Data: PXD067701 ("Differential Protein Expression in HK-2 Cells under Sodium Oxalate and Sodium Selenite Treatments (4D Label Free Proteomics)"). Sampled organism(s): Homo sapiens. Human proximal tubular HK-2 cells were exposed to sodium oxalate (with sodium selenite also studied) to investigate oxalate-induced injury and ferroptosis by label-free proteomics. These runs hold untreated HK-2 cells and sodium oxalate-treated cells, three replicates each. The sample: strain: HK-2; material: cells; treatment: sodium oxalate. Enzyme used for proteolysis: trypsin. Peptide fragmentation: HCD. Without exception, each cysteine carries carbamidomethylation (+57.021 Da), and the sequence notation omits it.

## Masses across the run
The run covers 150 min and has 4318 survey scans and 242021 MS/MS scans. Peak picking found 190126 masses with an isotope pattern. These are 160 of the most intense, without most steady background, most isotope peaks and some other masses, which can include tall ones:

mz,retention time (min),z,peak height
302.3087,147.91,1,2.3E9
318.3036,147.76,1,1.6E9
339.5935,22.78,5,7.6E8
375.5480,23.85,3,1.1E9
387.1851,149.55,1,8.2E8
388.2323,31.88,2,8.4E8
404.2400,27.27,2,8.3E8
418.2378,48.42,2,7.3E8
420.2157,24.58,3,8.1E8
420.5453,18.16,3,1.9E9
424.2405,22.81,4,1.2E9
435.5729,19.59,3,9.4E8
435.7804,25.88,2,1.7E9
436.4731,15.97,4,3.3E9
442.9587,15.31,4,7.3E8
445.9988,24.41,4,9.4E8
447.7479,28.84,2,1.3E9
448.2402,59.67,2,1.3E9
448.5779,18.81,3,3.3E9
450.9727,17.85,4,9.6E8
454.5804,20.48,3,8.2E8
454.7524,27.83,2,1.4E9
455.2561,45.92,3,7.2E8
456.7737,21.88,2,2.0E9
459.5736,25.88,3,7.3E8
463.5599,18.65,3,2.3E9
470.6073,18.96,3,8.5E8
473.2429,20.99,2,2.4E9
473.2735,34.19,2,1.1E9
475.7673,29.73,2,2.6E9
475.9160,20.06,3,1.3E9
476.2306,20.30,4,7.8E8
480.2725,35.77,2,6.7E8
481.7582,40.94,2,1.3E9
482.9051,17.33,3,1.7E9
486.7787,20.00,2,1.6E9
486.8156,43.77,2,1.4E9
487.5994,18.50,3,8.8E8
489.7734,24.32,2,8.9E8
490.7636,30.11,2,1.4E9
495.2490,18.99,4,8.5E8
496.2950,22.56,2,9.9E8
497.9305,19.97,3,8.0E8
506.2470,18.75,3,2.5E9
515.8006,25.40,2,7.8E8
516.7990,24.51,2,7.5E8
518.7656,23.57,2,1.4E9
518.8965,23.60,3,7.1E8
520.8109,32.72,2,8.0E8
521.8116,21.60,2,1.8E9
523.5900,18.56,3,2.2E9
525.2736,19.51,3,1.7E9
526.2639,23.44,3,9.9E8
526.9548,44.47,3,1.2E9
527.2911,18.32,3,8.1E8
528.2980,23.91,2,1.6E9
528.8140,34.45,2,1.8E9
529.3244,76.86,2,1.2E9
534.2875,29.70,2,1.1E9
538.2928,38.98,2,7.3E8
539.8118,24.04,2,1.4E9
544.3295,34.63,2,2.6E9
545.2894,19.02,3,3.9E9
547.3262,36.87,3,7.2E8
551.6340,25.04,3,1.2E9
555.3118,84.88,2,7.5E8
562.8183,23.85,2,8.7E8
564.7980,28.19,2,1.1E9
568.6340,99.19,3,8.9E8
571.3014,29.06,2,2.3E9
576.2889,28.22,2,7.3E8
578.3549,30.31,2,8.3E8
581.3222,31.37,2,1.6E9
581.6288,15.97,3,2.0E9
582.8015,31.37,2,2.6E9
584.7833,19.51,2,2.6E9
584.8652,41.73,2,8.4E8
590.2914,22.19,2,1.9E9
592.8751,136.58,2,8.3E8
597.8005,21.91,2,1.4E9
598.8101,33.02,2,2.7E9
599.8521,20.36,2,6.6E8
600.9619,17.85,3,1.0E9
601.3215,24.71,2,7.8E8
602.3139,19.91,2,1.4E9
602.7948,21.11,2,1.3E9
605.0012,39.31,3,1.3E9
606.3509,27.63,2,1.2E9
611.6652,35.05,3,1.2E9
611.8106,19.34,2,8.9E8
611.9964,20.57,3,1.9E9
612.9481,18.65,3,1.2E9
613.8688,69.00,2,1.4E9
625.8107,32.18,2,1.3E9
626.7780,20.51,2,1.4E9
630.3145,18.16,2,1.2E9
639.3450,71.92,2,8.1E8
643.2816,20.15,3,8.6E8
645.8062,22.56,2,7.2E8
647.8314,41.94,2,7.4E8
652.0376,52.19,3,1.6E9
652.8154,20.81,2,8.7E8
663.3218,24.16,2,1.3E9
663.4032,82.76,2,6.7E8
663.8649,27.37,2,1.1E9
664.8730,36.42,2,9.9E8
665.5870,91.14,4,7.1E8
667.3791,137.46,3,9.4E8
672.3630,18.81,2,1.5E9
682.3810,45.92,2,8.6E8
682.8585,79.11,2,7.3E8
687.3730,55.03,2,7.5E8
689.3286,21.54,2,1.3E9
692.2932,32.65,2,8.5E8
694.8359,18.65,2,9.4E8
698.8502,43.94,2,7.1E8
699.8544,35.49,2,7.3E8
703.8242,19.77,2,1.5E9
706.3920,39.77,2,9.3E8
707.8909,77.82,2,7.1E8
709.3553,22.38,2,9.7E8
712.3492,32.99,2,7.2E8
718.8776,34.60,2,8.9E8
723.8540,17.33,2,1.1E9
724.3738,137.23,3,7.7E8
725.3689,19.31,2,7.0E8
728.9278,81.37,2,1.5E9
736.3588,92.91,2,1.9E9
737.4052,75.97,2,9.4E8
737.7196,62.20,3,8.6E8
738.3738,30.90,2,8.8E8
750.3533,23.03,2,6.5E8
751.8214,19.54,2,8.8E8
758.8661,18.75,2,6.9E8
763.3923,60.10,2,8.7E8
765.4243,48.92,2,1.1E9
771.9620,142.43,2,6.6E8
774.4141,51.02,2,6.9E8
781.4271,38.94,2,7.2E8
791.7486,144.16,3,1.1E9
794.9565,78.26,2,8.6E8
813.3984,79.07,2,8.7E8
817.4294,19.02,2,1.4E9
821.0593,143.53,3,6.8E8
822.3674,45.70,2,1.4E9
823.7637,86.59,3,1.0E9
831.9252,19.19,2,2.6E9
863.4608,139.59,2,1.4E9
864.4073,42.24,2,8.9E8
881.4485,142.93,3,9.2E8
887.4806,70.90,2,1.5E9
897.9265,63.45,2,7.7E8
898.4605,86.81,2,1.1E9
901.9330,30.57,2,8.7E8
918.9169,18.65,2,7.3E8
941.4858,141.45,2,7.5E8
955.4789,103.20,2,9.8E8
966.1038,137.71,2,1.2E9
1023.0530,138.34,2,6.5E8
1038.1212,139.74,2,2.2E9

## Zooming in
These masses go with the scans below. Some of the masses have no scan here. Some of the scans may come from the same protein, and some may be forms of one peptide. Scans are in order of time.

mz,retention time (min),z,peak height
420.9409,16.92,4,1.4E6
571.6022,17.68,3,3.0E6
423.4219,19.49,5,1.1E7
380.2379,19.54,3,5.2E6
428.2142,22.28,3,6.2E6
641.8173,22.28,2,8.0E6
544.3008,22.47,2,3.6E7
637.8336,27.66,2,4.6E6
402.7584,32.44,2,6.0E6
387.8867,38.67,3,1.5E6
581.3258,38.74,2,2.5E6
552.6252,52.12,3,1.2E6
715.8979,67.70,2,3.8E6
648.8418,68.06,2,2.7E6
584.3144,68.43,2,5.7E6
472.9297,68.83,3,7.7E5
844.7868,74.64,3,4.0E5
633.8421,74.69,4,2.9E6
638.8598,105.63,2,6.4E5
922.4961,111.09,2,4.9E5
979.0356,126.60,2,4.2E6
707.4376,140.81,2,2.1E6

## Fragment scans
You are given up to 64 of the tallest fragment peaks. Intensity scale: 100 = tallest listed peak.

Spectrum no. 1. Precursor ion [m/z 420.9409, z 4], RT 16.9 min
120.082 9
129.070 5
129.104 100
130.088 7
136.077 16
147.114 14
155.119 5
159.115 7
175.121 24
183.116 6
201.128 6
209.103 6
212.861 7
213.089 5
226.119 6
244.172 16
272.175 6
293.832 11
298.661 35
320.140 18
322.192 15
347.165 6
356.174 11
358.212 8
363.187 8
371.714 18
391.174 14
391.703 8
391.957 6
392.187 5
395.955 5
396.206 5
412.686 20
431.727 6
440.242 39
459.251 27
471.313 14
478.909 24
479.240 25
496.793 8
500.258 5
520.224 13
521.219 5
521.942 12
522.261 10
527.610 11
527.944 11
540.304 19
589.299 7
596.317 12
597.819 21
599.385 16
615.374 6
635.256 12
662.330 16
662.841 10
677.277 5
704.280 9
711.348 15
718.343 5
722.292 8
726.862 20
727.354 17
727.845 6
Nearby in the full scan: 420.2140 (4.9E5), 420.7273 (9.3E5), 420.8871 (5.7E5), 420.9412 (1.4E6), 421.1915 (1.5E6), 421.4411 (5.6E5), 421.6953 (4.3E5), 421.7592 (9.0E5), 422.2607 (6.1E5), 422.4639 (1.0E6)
ID: EAHAEDSVMDHHFR
Confidence: highly likely
Identified fragments: y1 (175.12); y2 (322.19); y3 (459.25); y4 (596.32); y4²⁺ (298.66); y5 (711.35); y5²⁺ (356.17); y5-H2O²⁺ (347.17); y6-H2O²⁺ (412.69); b3-H2O (320.14); b4-H2O (391.17); b5-H2O (520.22); b6-H2O (635.26); immonium F (120.08)

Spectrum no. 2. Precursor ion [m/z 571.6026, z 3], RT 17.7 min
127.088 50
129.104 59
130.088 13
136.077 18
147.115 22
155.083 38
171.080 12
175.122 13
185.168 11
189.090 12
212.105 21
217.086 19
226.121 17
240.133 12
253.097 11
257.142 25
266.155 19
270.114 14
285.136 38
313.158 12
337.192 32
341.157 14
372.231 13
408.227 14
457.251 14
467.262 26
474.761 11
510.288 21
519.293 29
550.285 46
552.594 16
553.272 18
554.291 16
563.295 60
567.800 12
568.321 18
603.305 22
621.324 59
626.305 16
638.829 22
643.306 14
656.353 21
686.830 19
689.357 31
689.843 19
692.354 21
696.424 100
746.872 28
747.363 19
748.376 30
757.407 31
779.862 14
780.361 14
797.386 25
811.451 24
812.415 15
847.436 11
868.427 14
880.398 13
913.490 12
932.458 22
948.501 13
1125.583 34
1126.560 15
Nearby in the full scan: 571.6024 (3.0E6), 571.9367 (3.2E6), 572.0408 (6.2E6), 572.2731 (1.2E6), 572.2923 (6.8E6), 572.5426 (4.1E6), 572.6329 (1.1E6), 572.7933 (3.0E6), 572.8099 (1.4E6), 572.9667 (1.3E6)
ID: GPGESCPDGVTHSISGR
Confidence: almost certain
Identified fragments: y1 (175.12); y5 (519.29); y6 (656.35); y7 (757.41); y9 (913.49); y9²⁺ (457.25); y11 (1125.58); y11²⁺ (563.30); y12²⁺ (643.31); y13²⁺ (686.83); y15²⁺ (779.86); y16³⁺ (552.59); b2 (155.08); b3 (212.11); y11-H2O²⁺ (554.29); a2 (127.09); PDG internal (270.11); y15²⁺+i (780.36)

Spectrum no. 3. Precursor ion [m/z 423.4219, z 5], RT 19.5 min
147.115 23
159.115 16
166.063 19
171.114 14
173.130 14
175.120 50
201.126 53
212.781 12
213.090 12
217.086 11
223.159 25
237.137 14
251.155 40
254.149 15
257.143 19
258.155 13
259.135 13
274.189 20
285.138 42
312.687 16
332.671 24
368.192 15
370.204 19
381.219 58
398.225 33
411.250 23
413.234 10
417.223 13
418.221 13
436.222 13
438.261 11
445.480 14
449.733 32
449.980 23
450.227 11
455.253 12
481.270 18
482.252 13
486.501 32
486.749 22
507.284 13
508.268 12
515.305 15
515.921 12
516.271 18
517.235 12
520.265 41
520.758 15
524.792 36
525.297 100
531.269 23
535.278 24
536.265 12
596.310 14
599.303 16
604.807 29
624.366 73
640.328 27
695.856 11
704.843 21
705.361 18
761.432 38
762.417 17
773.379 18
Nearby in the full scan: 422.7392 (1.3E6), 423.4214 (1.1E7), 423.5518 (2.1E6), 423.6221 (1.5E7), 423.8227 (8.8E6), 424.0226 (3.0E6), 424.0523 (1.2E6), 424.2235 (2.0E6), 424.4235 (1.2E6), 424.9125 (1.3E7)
ID: GIFHIHEACSSIHVNHVR
Confidence: almost certain
Identified fragments: y1 (175.12); y2 (274.19); y3 (411.25); y4 (525.30); y5 (624.37); y5²⁺ (312.69); y6 (761.43); y6²⁺ (381.22); y8²⁺ (481.27); y9²⁺ (524.79); y10²⁺ (604.81); y11²⁺ (640.33); y12²⁺ (704.84); y13²⁺ (773.38); y13³⁺ (515.92); y15³⁺ (599.30); b2 (171.11); b4 (455.25); y4-H2O (507.28); y4-NH3 (508.27); y9-NH3²⁺ (516.27); IFH internal (398.23)

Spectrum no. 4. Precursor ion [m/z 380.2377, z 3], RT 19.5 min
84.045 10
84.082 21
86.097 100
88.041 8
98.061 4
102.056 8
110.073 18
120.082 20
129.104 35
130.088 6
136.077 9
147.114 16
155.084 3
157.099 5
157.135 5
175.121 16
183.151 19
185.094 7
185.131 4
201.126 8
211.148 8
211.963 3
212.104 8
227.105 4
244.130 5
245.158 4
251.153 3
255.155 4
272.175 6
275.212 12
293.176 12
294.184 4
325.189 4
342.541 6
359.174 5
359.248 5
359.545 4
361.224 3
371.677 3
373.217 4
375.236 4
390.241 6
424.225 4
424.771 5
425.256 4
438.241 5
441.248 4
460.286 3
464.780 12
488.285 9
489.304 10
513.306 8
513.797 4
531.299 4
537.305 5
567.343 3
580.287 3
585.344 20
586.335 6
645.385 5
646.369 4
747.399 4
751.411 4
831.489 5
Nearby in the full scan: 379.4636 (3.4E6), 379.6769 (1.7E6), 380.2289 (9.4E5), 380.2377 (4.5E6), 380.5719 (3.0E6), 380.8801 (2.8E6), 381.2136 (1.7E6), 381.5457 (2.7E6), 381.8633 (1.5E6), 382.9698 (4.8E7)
ID: LPPSVGVVDKK
Confidence: almost certain
Identified fragments: y1 (147.11); y2 (275.21); y3 (390.24); y4 (489.30); y4²⁺ (245.16); y6 (645.39); y8 (831.49); y9²⁺ (464.78); y10²⁺ (513.31); y10³⁺ (342.54); b2 (211.15); y1-H2O (129.10); y1-NH3 (130.09); y3-NH3 (373.22); b10-NH3²⁺ (488.29); a2 (183.15); SVG internal (244.13); PPSVG internal (438.24); PPSVGV internal (537.31); immonium K-NH3 (84.08); immonium L/I (86.10); immonium D (88.04)

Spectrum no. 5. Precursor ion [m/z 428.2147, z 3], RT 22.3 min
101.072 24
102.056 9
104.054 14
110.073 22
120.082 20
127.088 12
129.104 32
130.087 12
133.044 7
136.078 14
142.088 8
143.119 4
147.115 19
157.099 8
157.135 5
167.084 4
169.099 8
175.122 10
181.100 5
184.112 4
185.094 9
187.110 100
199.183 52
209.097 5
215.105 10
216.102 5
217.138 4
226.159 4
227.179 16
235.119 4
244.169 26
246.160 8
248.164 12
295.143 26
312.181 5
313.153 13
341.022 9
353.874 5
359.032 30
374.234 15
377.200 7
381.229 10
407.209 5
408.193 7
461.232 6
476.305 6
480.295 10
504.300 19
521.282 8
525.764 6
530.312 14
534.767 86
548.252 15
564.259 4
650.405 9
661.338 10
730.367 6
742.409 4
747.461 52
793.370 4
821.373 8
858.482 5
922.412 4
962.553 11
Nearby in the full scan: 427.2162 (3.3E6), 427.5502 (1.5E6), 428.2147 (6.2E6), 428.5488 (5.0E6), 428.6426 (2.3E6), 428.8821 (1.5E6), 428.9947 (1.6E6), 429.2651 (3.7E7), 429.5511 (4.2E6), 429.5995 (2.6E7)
ID: DVFREDLCTK
Confidence: almost certain
Identified fragments: y1 (147.12); y2 (248.16); y3 (408.19); y4 (521.28); y7²⁺ (461.23); y8²⁺ (534.77); b2 (215.11); y1-H2O (129.10); y1-NH3 (130.09); y8-H2O²⁺ (525.76); a2 (187.11); FRED internal (548.25); immonium E (102.06); immonium F (120.08); immonium C(cam) (133.04)

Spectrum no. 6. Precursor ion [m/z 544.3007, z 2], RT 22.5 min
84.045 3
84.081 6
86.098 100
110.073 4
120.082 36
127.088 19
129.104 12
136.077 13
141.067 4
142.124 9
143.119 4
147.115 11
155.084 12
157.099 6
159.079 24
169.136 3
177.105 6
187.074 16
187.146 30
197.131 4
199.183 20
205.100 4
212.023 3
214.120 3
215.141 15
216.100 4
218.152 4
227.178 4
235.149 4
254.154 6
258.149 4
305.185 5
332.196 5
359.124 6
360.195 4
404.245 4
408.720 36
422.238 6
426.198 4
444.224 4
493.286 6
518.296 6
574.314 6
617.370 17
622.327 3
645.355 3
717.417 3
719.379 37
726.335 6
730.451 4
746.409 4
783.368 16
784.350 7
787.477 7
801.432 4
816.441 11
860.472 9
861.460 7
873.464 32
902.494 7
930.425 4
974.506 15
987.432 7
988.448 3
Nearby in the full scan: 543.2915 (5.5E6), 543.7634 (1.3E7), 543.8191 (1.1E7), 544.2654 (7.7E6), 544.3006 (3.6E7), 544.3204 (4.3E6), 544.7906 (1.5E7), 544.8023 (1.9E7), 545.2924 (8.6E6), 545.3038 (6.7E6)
ID: ITGPPEAQFK
Confidence: almost certain
Identified fragments: y1 (147.12); y3 (422.24); y4 (493.29); y5 (622.33); y6 (719.38); y6²⁺ (360.20); y7 (816.44); y7²⁺ (408.72); y8 (873.46); y9 (974.51); b2 (215.14); y1-H2O (129.10); b2-H2O (197.13); b3-H2O (254.15); a2 (187.15); GP-CO internal (127.09); TG-H2O internal (141.07); GP internal (155.08); TG internal (159.08); immonium E-H2O (84.05); immonium K-NH3 (84.08); immonium L/I (86.10); immonium F (120.08)

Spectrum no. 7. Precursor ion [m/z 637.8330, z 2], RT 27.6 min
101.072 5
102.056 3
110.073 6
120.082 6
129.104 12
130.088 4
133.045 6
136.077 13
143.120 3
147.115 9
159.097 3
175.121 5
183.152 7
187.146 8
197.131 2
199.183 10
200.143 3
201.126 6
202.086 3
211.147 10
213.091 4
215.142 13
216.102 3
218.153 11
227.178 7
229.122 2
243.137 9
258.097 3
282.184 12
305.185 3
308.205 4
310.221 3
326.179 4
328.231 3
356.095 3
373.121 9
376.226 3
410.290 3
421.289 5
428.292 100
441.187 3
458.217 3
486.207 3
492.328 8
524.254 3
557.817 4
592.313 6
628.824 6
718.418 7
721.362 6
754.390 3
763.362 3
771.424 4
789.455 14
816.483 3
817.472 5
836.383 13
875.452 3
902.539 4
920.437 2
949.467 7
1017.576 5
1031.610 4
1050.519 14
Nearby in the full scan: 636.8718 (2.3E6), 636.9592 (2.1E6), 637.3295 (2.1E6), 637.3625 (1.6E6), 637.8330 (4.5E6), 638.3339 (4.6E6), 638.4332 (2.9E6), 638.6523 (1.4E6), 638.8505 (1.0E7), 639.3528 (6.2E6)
ID: CPDIATQLAGTK
Confidence: almost certain
Identified fragments: y1 (147.12); y3 (305.19); y4 (376.23); y7 (718.42); y8 (789.46); y9 (902.54); y10 (1017.58); y11²⁺ (557.82); b2 (258.10); b3 (373.12); b4 (486.21); y1-H2O (129.10); y1-NH3 (130.09); a1 (133.05); precursor-H2O²⁺ (628.82); immonium Q (101.07)

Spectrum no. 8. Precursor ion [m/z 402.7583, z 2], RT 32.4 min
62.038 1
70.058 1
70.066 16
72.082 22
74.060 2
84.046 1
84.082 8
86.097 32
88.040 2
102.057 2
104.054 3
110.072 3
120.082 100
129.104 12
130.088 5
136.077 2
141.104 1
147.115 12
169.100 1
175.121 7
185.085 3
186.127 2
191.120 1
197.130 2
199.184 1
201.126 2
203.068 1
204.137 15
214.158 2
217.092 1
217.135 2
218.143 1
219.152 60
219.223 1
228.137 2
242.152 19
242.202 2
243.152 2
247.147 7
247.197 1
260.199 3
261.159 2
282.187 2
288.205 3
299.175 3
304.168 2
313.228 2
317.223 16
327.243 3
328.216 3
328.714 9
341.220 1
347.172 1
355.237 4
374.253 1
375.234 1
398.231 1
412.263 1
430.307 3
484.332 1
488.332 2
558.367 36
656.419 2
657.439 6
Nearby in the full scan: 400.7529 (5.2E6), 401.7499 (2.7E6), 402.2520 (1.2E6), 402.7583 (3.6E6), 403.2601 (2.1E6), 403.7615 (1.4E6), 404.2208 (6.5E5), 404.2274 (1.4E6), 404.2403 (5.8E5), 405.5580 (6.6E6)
ID: FVGAIIGK
Confidence: almost certain
Identified fragments: y1 (147.12); y2 (204.14); y3 (317.22); y4 (430.31); y6 (558.37); y7 (657.44); b2 (247.15); b3 (304.17); y1-H2O (129.10); y1-NH3 (130.09); y2-H2O (186.13); a2 (219.15); VGA internal (228.14); GAI internal (242.15); VGAI internal (341.22); GAII internal (355.24); immonium V (72.08); immonium K-NH3 (84.08); immonium L/I (86.10); immonium F (120.08)

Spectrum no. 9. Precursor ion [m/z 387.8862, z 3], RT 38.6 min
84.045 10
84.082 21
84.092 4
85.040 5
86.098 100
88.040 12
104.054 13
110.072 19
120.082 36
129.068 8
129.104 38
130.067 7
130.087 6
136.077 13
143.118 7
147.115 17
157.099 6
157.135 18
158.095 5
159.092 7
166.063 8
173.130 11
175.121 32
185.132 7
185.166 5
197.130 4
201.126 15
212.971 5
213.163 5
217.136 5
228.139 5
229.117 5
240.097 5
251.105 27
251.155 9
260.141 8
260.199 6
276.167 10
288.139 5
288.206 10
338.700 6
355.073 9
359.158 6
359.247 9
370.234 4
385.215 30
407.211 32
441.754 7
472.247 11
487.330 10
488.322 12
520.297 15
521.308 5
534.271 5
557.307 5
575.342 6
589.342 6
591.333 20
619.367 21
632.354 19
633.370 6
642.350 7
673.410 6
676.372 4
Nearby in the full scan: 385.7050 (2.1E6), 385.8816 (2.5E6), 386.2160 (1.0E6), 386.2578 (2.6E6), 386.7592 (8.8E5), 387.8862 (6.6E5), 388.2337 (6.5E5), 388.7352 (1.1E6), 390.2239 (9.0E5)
ID: DKDIVALMTR
Confidence: almost certain
Identified fragments: y1 (175.12); y2 (276.17); y3 (407.21); y4 (520.30); y5 (591.33); b3 (359.16); b4 (472.25); b6 (642.35); y1-NH3 (158.10); a1 (88.04); immonium K-NH3 (84.08); immonium L/I (86.10); immonium M (104.05)

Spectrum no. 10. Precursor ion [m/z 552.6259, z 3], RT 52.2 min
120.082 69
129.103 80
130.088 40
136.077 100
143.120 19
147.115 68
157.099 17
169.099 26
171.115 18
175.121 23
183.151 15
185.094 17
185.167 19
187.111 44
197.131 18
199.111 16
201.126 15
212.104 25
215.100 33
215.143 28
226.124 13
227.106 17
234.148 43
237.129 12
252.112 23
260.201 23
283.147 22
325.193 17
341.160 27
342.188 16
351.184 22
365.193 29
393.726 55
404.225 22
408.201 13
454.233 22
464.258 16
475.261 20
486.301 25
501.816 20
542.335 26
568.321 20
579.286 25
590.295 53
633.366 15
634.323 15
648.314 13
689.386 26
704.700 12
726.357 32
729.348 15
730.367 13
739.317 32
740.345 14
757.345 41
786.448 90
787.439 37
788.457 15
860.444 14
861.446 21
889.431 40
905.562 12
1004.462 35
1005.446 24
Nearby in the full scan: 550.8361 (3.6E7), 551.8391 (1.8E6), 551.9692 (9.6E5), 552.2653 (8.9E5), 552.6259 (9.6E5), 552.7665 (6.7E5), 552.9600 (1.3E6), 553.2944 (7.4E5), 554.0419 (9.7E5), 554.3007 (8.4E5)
ID: GGHVGFDSLPDQLVSK
Confidence: highly likely
Identified fragments: y1 (147.12); y2 (234.15); y6 (689.39); y7 (786.45); y7²⁺ (393.73); b3 (252.11); b4 (351.18); b5 (408.20); y1-H2O (129.10); y1-NH3 (130.09); y4-NH3²⁺ (215.14); LPDQ internal (454.23); immonium F (120.08)

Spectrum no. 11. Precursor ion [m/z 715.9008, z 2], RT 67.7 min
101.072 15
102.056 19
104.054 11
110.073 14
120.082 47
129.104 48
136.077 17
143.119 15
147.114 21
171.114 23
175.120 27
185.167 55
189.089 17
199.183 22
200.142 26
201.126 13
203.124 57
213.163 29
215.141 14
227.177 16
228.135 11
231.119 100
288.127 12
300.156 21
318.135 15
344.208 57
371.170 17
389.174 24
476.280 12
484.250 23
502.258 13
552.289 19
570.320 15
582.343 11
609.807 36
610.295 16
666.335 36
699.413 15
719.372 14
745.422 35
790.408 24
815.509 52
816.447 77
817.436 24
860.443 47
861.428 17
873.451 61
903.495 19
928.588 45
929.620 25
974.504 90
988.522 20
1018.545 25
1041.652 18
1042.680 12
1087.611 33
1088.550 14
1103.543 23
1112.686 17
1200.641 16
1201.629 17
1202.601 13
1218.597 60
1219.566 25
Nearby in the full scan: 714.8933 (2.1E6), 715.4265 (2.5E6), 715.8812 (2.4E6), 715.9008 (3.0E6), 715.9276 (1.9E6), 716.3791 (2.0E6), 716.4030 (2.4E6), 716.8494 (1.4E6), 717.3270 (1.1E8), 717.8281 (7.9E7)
Relative to scan 6, the neutral mass is about 343.20 Da heavier. Recurring here: scan 6's y1, y6, y7, y8 and y9.
ID: MVIITGPPEAQFK
Confidence: highly likely
Identified fragments: y1 (147.11); y6 (719.37); y7 (816.45); y8 (873.45); y9 (974.50); y11 (1200.64); b2 (231.12); b3 (344.21); y1-H2O (129.10); a2 (203.12); immonium Q (101.07); immonium E (102.06); immonium M (104.05); immonium F (120.08)

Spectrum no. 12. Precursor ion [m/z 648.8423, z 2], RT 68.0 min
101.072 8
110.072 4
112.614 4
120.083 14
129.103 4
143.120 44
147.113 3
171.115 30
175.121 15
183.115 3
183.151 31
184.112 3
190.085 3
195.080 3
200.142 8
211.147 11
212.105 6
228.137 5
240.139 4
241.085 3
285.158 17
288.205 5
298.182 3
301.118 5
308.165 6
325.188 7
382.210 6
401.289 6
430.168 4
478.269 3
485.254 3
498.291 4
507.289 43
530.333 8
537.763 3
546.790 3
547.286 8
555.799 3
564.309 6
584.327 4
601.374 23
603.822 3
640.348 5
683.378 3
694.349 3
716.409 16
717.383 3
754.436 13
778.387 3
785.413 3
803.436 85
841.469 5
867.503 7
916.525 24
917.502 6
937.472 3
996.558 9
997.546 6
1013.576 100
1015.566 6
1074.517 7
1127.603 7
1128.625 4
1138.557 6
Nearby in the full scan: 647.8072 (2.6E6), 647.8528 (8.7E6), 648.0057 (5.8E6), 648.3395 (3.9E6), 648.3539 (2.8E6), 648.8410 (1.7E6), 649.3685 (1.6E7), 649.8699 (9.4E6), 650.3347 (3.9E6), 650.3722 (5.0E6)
ID: DGQEIAVVYFR
Confidence: highly likely
Identified fragments: y1 (175.12); y3 (485.25); y4 (584.33); y5 (683.38); y6 (754.44); y7 (867.50); y8 (996.56); b3 (301.12); b4 (430.17); immonium Q (101.07); immonium F (120.08)

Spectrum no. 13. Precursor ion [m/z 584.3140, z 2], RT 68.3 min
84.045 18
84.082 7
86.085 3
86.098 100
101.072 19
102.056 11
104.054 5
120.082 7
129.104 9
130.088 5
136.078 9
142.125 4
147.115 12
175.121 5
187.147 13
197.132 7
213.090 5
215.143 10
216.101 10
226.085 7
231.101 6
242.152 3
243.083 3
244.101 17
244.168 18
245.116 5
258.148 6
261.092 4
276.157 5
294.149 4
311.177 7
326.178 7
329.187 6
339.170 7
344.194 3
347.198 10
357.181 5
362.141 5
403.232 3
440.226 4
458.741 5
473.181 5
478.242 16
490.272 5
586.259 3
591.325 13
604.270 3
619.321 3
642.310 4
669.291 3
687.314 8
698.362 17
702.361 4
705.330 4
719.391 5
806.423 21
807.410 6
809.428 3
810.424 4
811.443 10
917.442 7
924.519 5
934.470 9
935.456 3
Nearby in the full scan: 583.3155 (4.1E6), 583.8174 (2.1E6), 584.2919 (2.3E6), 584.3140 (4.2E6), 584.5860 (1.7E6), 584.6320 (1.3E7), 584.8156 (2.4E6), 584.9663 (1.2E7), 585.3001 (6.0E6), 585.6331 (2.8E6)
ID: ENLLGSYFPK
Confidence: almost certain
Identified fragments: y1 (147.12); y2 (244.17); y6 (698.36); y7 (811.44); b3 (357.18); y1-H2O (129.10); y1-NH3 (130.09); b2-H2O (226.09); b3-H2O (339.17); a1 (102.06); a2 (216.10); a3 (329.19); LGS internal (258.15); immonium E-H2O (84.05); immonium K-NH3 (84.08); immonium L/I (86.10); immonium F (120.08); immonium Y (136.08)

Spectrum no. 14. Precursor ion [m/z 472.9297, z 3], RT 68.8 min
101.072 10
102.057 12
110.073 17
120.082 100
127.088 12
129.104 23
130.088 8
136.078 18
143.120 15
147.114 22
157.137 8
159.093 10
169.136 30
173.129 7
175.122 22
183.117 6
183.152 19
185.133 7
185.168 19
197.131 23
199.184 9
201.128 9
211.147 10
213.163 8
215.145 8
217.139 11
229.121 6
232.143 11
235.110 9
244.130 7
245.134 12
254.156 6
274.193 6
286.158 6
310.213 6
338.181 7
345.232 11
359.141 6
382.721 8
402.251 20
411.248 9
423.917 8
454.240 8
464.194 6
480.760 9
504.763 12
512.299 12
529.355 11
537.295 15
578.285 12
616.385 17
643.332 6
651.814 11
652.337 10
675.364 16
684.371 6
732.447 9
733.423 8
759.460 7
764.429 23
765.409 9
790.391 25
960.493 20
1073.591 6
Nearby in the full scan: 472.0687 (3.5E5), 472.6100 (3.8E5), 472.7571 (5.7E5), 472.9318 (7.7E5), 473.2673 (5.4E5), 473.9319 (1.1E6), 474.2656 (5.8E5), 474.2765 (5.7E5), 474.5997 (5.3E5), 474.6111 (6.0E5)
ID: none found

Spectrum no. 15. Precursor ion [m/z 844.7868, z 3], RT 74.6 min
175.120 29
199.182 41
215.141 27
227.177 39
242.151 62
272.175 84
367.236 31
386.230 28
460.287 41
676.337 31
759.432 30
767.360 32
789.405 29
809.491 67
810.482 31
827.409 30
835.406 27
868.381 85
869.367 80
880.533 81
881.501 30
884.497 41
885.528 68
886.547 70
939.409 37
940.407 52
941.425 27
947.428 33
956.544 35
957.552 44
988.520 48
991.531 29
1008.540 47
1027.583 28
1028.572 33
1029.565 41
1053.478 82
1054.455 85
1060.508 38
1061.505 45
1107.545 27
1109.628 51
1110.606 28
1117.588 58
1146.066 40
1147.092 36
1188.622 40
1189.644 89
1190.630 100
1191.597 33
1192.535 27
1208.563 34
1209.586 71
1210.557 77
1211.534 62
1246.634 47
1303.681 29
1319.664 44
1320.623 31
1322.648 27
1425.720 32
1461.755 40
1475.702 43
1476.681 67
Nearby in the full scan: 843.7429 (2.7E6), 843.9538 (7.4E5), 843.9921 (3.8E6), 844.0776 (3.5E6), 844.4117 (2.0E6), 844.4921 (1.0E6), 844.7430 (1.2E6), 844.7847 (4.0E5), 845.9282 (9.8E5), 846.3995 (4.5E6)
ID: LQGEMAHIQVGQMTQAGLLEHLK
Confidence: highly likely
Identified fragments: y7 (809.49); y8 (880.53); y10 (1109.63); y20²⁺ (1117.59); y21²⁺ (1146.07); b2 (242.15); b7 (767.36); b10 (1107.55)

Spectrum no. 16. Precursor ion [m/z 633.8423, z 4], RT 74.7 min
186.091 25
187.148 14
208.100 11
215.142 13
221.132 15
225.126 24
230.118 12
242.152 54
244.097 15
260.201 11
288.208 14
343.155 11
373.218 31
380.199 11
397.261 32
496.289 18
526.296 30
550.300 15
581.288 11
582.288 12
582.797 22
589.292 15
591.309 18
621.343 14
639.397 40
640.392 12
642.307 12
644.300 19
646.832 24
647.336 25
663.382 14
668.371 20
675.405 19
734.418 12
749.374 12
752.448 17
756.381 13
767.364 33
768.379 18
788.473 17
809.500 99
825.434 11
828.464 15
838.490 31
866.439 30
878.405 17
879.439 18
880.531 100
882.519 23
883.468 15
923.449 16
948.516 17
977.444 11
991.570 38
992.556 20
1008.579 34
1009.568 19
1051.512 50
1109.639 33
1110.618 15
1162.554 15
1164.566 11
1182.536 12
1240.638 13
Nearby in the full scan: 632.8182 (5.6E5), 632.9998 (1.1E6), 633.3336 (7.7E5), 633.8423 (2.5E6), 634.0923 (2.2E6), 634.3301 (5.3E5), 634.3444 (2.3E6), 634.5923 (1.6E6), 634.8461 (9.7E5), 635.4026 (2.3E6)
The same neutral mass as scan 15, at another charge and at about the same time. The peaks in common include that scan's b2, b7, y7, y8 and y10.
ID: LQGEMAHIQVGQMTQAGLLEHLK
Confidence: almost certain
Identified fragments: y2 (260.20); y3 (397.26); y4 (526.30); y5 (639.40); y7 (809.50); y8 (880.53); y9 (1008.58); y10 (1109.64); y16²⁺ (883.47); b2 (242.15); b7 (767.36); b11 (1164.57); b11²⁺ (582.80); b12²⁺ (646.83); y9-NH3 (991.57); y9-NH3²⁺ (496.29); b2-NH3 (225.13); QG internal (186.09); b12²⁺+i (647.34)

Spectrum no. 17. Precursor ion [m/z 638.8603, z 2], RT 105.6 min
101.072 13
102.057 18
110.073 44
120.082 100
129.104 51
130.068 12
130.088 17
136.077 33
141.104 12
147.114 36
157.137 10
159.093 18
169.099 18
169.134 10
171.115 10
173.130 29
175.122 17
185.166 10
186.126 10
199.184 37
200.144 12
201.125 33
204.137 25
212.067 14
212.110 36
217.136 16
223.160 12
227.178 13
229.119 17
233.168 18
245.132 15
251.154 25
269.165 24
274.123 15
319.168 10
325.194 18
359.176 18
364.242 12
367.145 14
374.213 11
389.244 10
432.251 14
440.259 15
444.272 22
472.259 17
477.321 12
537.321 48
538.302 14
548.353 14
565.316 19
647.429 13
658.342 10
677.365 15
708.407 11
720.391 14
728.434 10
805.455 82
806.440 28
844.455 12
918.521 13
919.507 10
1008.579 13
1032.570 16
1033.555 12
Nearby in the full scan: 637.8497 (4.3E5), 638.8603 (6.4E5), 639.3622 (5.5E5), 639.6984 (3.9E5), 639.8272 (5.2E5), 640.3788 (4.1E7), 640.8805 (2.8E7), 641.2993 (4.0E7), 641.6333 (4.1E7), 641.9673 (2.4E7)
ID: FPNLPYLLDGK
Confidence: almost certain
Identified fragments: y1 (147.11); y2 (204.14); y3 (319.17); y4 (432.25); y6 (708.41); y7 (805.46); y9 (1032.57); y10²⁺ (565.32); b2 (245.13); b3 (359.18); b4 (472.26); y1-H2O (129.10); y1-NH3 (130.09); y2-H2O (186.13); a2 (217.14); LPY internal (374.21); immonium F (120.08); immonium Y (136.08)

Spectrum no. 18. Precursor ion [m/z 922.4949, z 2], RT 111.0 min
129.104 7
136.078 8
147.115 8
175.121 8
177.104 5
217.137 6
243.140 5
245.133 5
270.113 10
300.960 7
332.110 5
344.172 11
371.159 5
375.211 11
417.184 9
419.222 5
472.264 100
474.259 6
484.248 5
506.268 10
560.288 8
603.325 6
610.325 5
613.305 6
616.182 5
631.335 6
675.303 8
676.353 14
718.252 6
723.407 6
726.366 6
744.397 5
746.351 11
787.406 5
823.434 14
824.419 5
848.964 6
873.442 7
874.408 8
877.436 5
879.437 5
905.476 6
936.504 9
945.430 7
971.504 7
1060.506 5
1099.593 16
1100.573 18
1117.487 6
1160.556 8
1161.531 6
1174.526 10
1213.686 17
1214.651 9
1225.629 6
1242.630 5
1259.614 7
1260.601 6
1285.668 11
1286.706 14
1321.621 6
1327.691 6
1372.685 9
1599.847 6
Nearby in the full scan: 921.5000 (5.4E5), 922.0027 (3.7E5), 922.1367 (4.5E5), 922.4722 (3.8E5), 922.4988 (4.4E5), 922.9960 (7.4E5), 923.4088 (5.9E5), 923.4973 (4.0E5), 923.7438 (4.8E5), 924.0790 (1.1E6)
ID: FPGDTILETGEVIPPMK
Confidence: almost certain
Identified fragments: y1 (147.12); y3 (375.21); y4 (472.26); y10 (1100.57); y15 (1599.85); y16²⁺ (848.96); b2 (245.13); b4 (417.18); b7 (744.40); b8 (873.44); b11 (1160.56); b12 (1259.61); b13 (1372.69); y1-H2O (129.10); b6-H2O (613.31); a2 (217.14); PGD internal (270.11); PGDT internal (371.16)

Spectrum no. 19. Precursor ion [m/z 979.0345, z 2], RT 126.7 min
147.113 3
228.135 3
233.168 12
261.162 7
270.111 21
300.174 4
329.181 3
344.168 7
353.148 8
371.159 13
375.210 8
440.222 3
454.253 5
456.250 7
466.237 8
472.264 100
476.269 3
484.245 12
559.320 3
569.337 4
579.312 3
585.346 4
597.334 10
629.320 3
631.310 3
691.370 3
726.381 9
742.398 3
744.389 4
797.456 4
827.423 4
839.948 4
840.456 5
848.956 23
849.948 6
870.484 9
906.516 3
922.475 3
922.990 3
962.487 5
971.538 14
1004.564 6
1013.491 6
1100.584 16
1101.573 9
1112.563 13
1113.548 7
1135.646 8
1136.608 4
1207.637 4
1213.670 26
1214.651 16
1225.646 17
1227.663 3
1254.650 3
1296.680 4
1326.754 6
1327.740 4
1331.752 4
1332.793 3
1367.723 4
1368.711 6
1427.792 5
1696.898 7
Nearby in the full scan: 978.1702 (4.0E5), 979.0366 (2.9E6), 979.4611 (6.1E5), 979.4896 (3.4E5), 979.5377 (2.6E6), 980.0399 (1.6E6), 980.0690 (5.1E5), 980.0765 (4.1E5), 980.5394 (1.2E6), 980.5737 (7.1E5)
Against scan 18, this peptide measures about 113.08 Da heavier. Shared peaks include scan 18's y1, y3, y4, y10 and y16²⁺.
ID: IFPGDTILETGEVIPPMK
Confidence: almost certain
Identified fragments: y1 (147.11); y3 (375.21); y4 (472.26); y5 (585.35); y8 (870.48); y9 (971.54); y10 (1100.58); y11 (1213.67); y12 (1326.75); y13 (1427.79); y16 (1696.90); y16²⁺ (848.96); y17²⁺ (922.48); b2 (261.16); b6 (631.31); b7 (744.39); y4-H2O (454.25); y16-H2O²⁺ (839.95); y16-NH3²⁺ (840.46); b7-H2O (726.38); a2 (233.17); PGD internal (270.11); PGDT internal (371.16); PGDTI internal (484.25); PGDTIL internal (597.33)

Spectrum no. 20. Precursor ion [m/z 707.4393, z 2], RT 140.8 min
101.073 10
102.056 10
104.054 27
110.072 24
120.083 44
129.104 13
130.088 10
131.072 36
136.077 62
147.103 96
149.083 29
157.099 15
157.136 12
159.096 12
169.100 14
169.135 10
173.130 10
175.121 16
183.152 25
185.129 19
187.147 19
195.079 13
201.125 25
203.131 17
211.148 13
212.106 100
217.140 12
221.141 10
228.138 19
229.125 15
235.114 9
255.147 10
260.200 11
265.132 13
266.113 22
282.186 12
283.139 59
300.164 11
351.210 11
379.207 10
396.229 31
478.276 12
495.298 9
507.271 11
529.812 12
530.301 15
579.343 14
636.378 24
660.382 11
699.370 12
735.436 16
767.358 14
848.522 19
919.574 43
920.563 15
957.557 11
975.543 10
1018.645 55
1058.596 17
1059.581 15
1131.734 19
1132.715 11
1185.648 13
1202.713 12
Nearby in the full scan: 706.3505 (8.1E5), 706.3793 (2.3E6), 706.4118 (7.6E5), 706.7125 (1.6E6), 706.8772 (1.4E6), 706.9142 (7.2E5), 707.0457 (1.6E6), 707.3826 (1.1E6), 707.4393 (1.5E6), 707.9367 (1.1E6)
ID: NPAIVALVYNVLK
Confidence: almost certain
Identified fragments: y2 (260.20); y5 (636.38); y6 (735.44); y7 (848.52); y8 (919.57); y9 (1018.65); y10 (1131.73); b2 (212.11); b3 (283.14); b4 (396.23); b5 (495.30); y1-H2O (129.10); y1-NH3 (130.09); b2-NH3 (195.08); b3-H2O (265.13); b3-NH3 (266.11); b4-NH3 (379.21); b5-NH3 (478.28); a3 (255.15); PAI internal (282.19); immonium Y (136.08)

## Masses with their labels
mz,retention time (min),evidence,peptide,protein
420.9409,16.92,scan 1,EAHAEDSVMDHHFR,SERBP1
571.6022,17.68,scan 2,GPGESCPDGVTHSISGR,CDCP1
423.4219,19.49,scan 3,GIFHIHEACSSIHVNHVR,ACOT9
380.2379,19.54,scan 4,LPPSVGVVDKK,SERBP1
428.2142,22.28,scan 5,DVFREDLCTK,PSME1
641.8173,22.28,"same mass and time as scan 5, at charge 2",DVFREDLCTK,PSME1
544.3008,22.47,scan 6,ITGPPEAQFK,IGF2BP2 (or a close relative)
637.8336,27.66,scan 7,CPDIATQLAGTK,GSS
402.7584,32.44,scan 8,FVGAIIGK,IGF2BP2 (or a close relative)
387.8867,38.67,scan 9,DKDIVALMTR,TOP2B
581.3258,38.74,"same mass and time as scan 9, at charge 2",DKDIVALMTR,TOP2B
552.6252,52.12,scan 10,GGHVGFDSLPDQLVSK,SEPTIN8
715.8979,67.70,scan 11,MVIITGPPEAQFK,IGF2BP2 (or a close relative)
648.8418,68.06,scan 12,DGQEIAVVYFR,GSS
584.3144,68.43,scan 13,ENLLGSYFPK,PSME1
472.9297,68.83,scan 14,no label,-
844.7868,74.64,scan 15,LQGEMAHIQVGQMTQAGLLEHLK,GOLGA3
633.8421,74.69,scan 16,LQGEMAHIQVGQMTQAGLLEHLK,GOLGA3
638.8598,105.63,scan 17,FPNLPYLLDGK,GSTM3
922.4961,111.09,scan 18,FPGDTILETGEVIPPMK,NDUFB6
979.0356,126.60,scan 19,IFPGDTILETGEVIPPMK,NDUFB6
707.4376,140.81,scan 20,NPAIVALVYNVLK,PPP2R5E

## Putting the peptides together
- Scans 1 and 4: 2 peptides of SERPINE1 mRNA-binding protein 1 (SERBP1, Q8NC51). These scans cover residues 82-92 and 332-345 of its 408 residues.
- Scans 5 and 13: 2 peptides of Proteasome activator complex subunit 1 (PSME1, Q06323). These scans cover residues 15-24 and 26-35 of its 249 residues.
- Scans 6, 8 and 11: 3 peptides of Insulin-like growth factor 2 mRNA-binding protein 2 (IGF2BP2, Q9Y6M1). These scans cover residues 204-211 and 475-487 of its 599 residues. Each could also come from a close relative.
- Scans 7 and 12: 2 peptides of Glutathione synthetase (GSS, P48637). These scans cover residues 257-267 and 294-305 of its 474 residues.
- Scans 18 and 19: 2 peptides of NADH dehydrogenase [ubiquinone] 1 beta subcomplex subunit 6 (NDUFB6, O95139). These scans cover residues 104-121 of its 128 residues.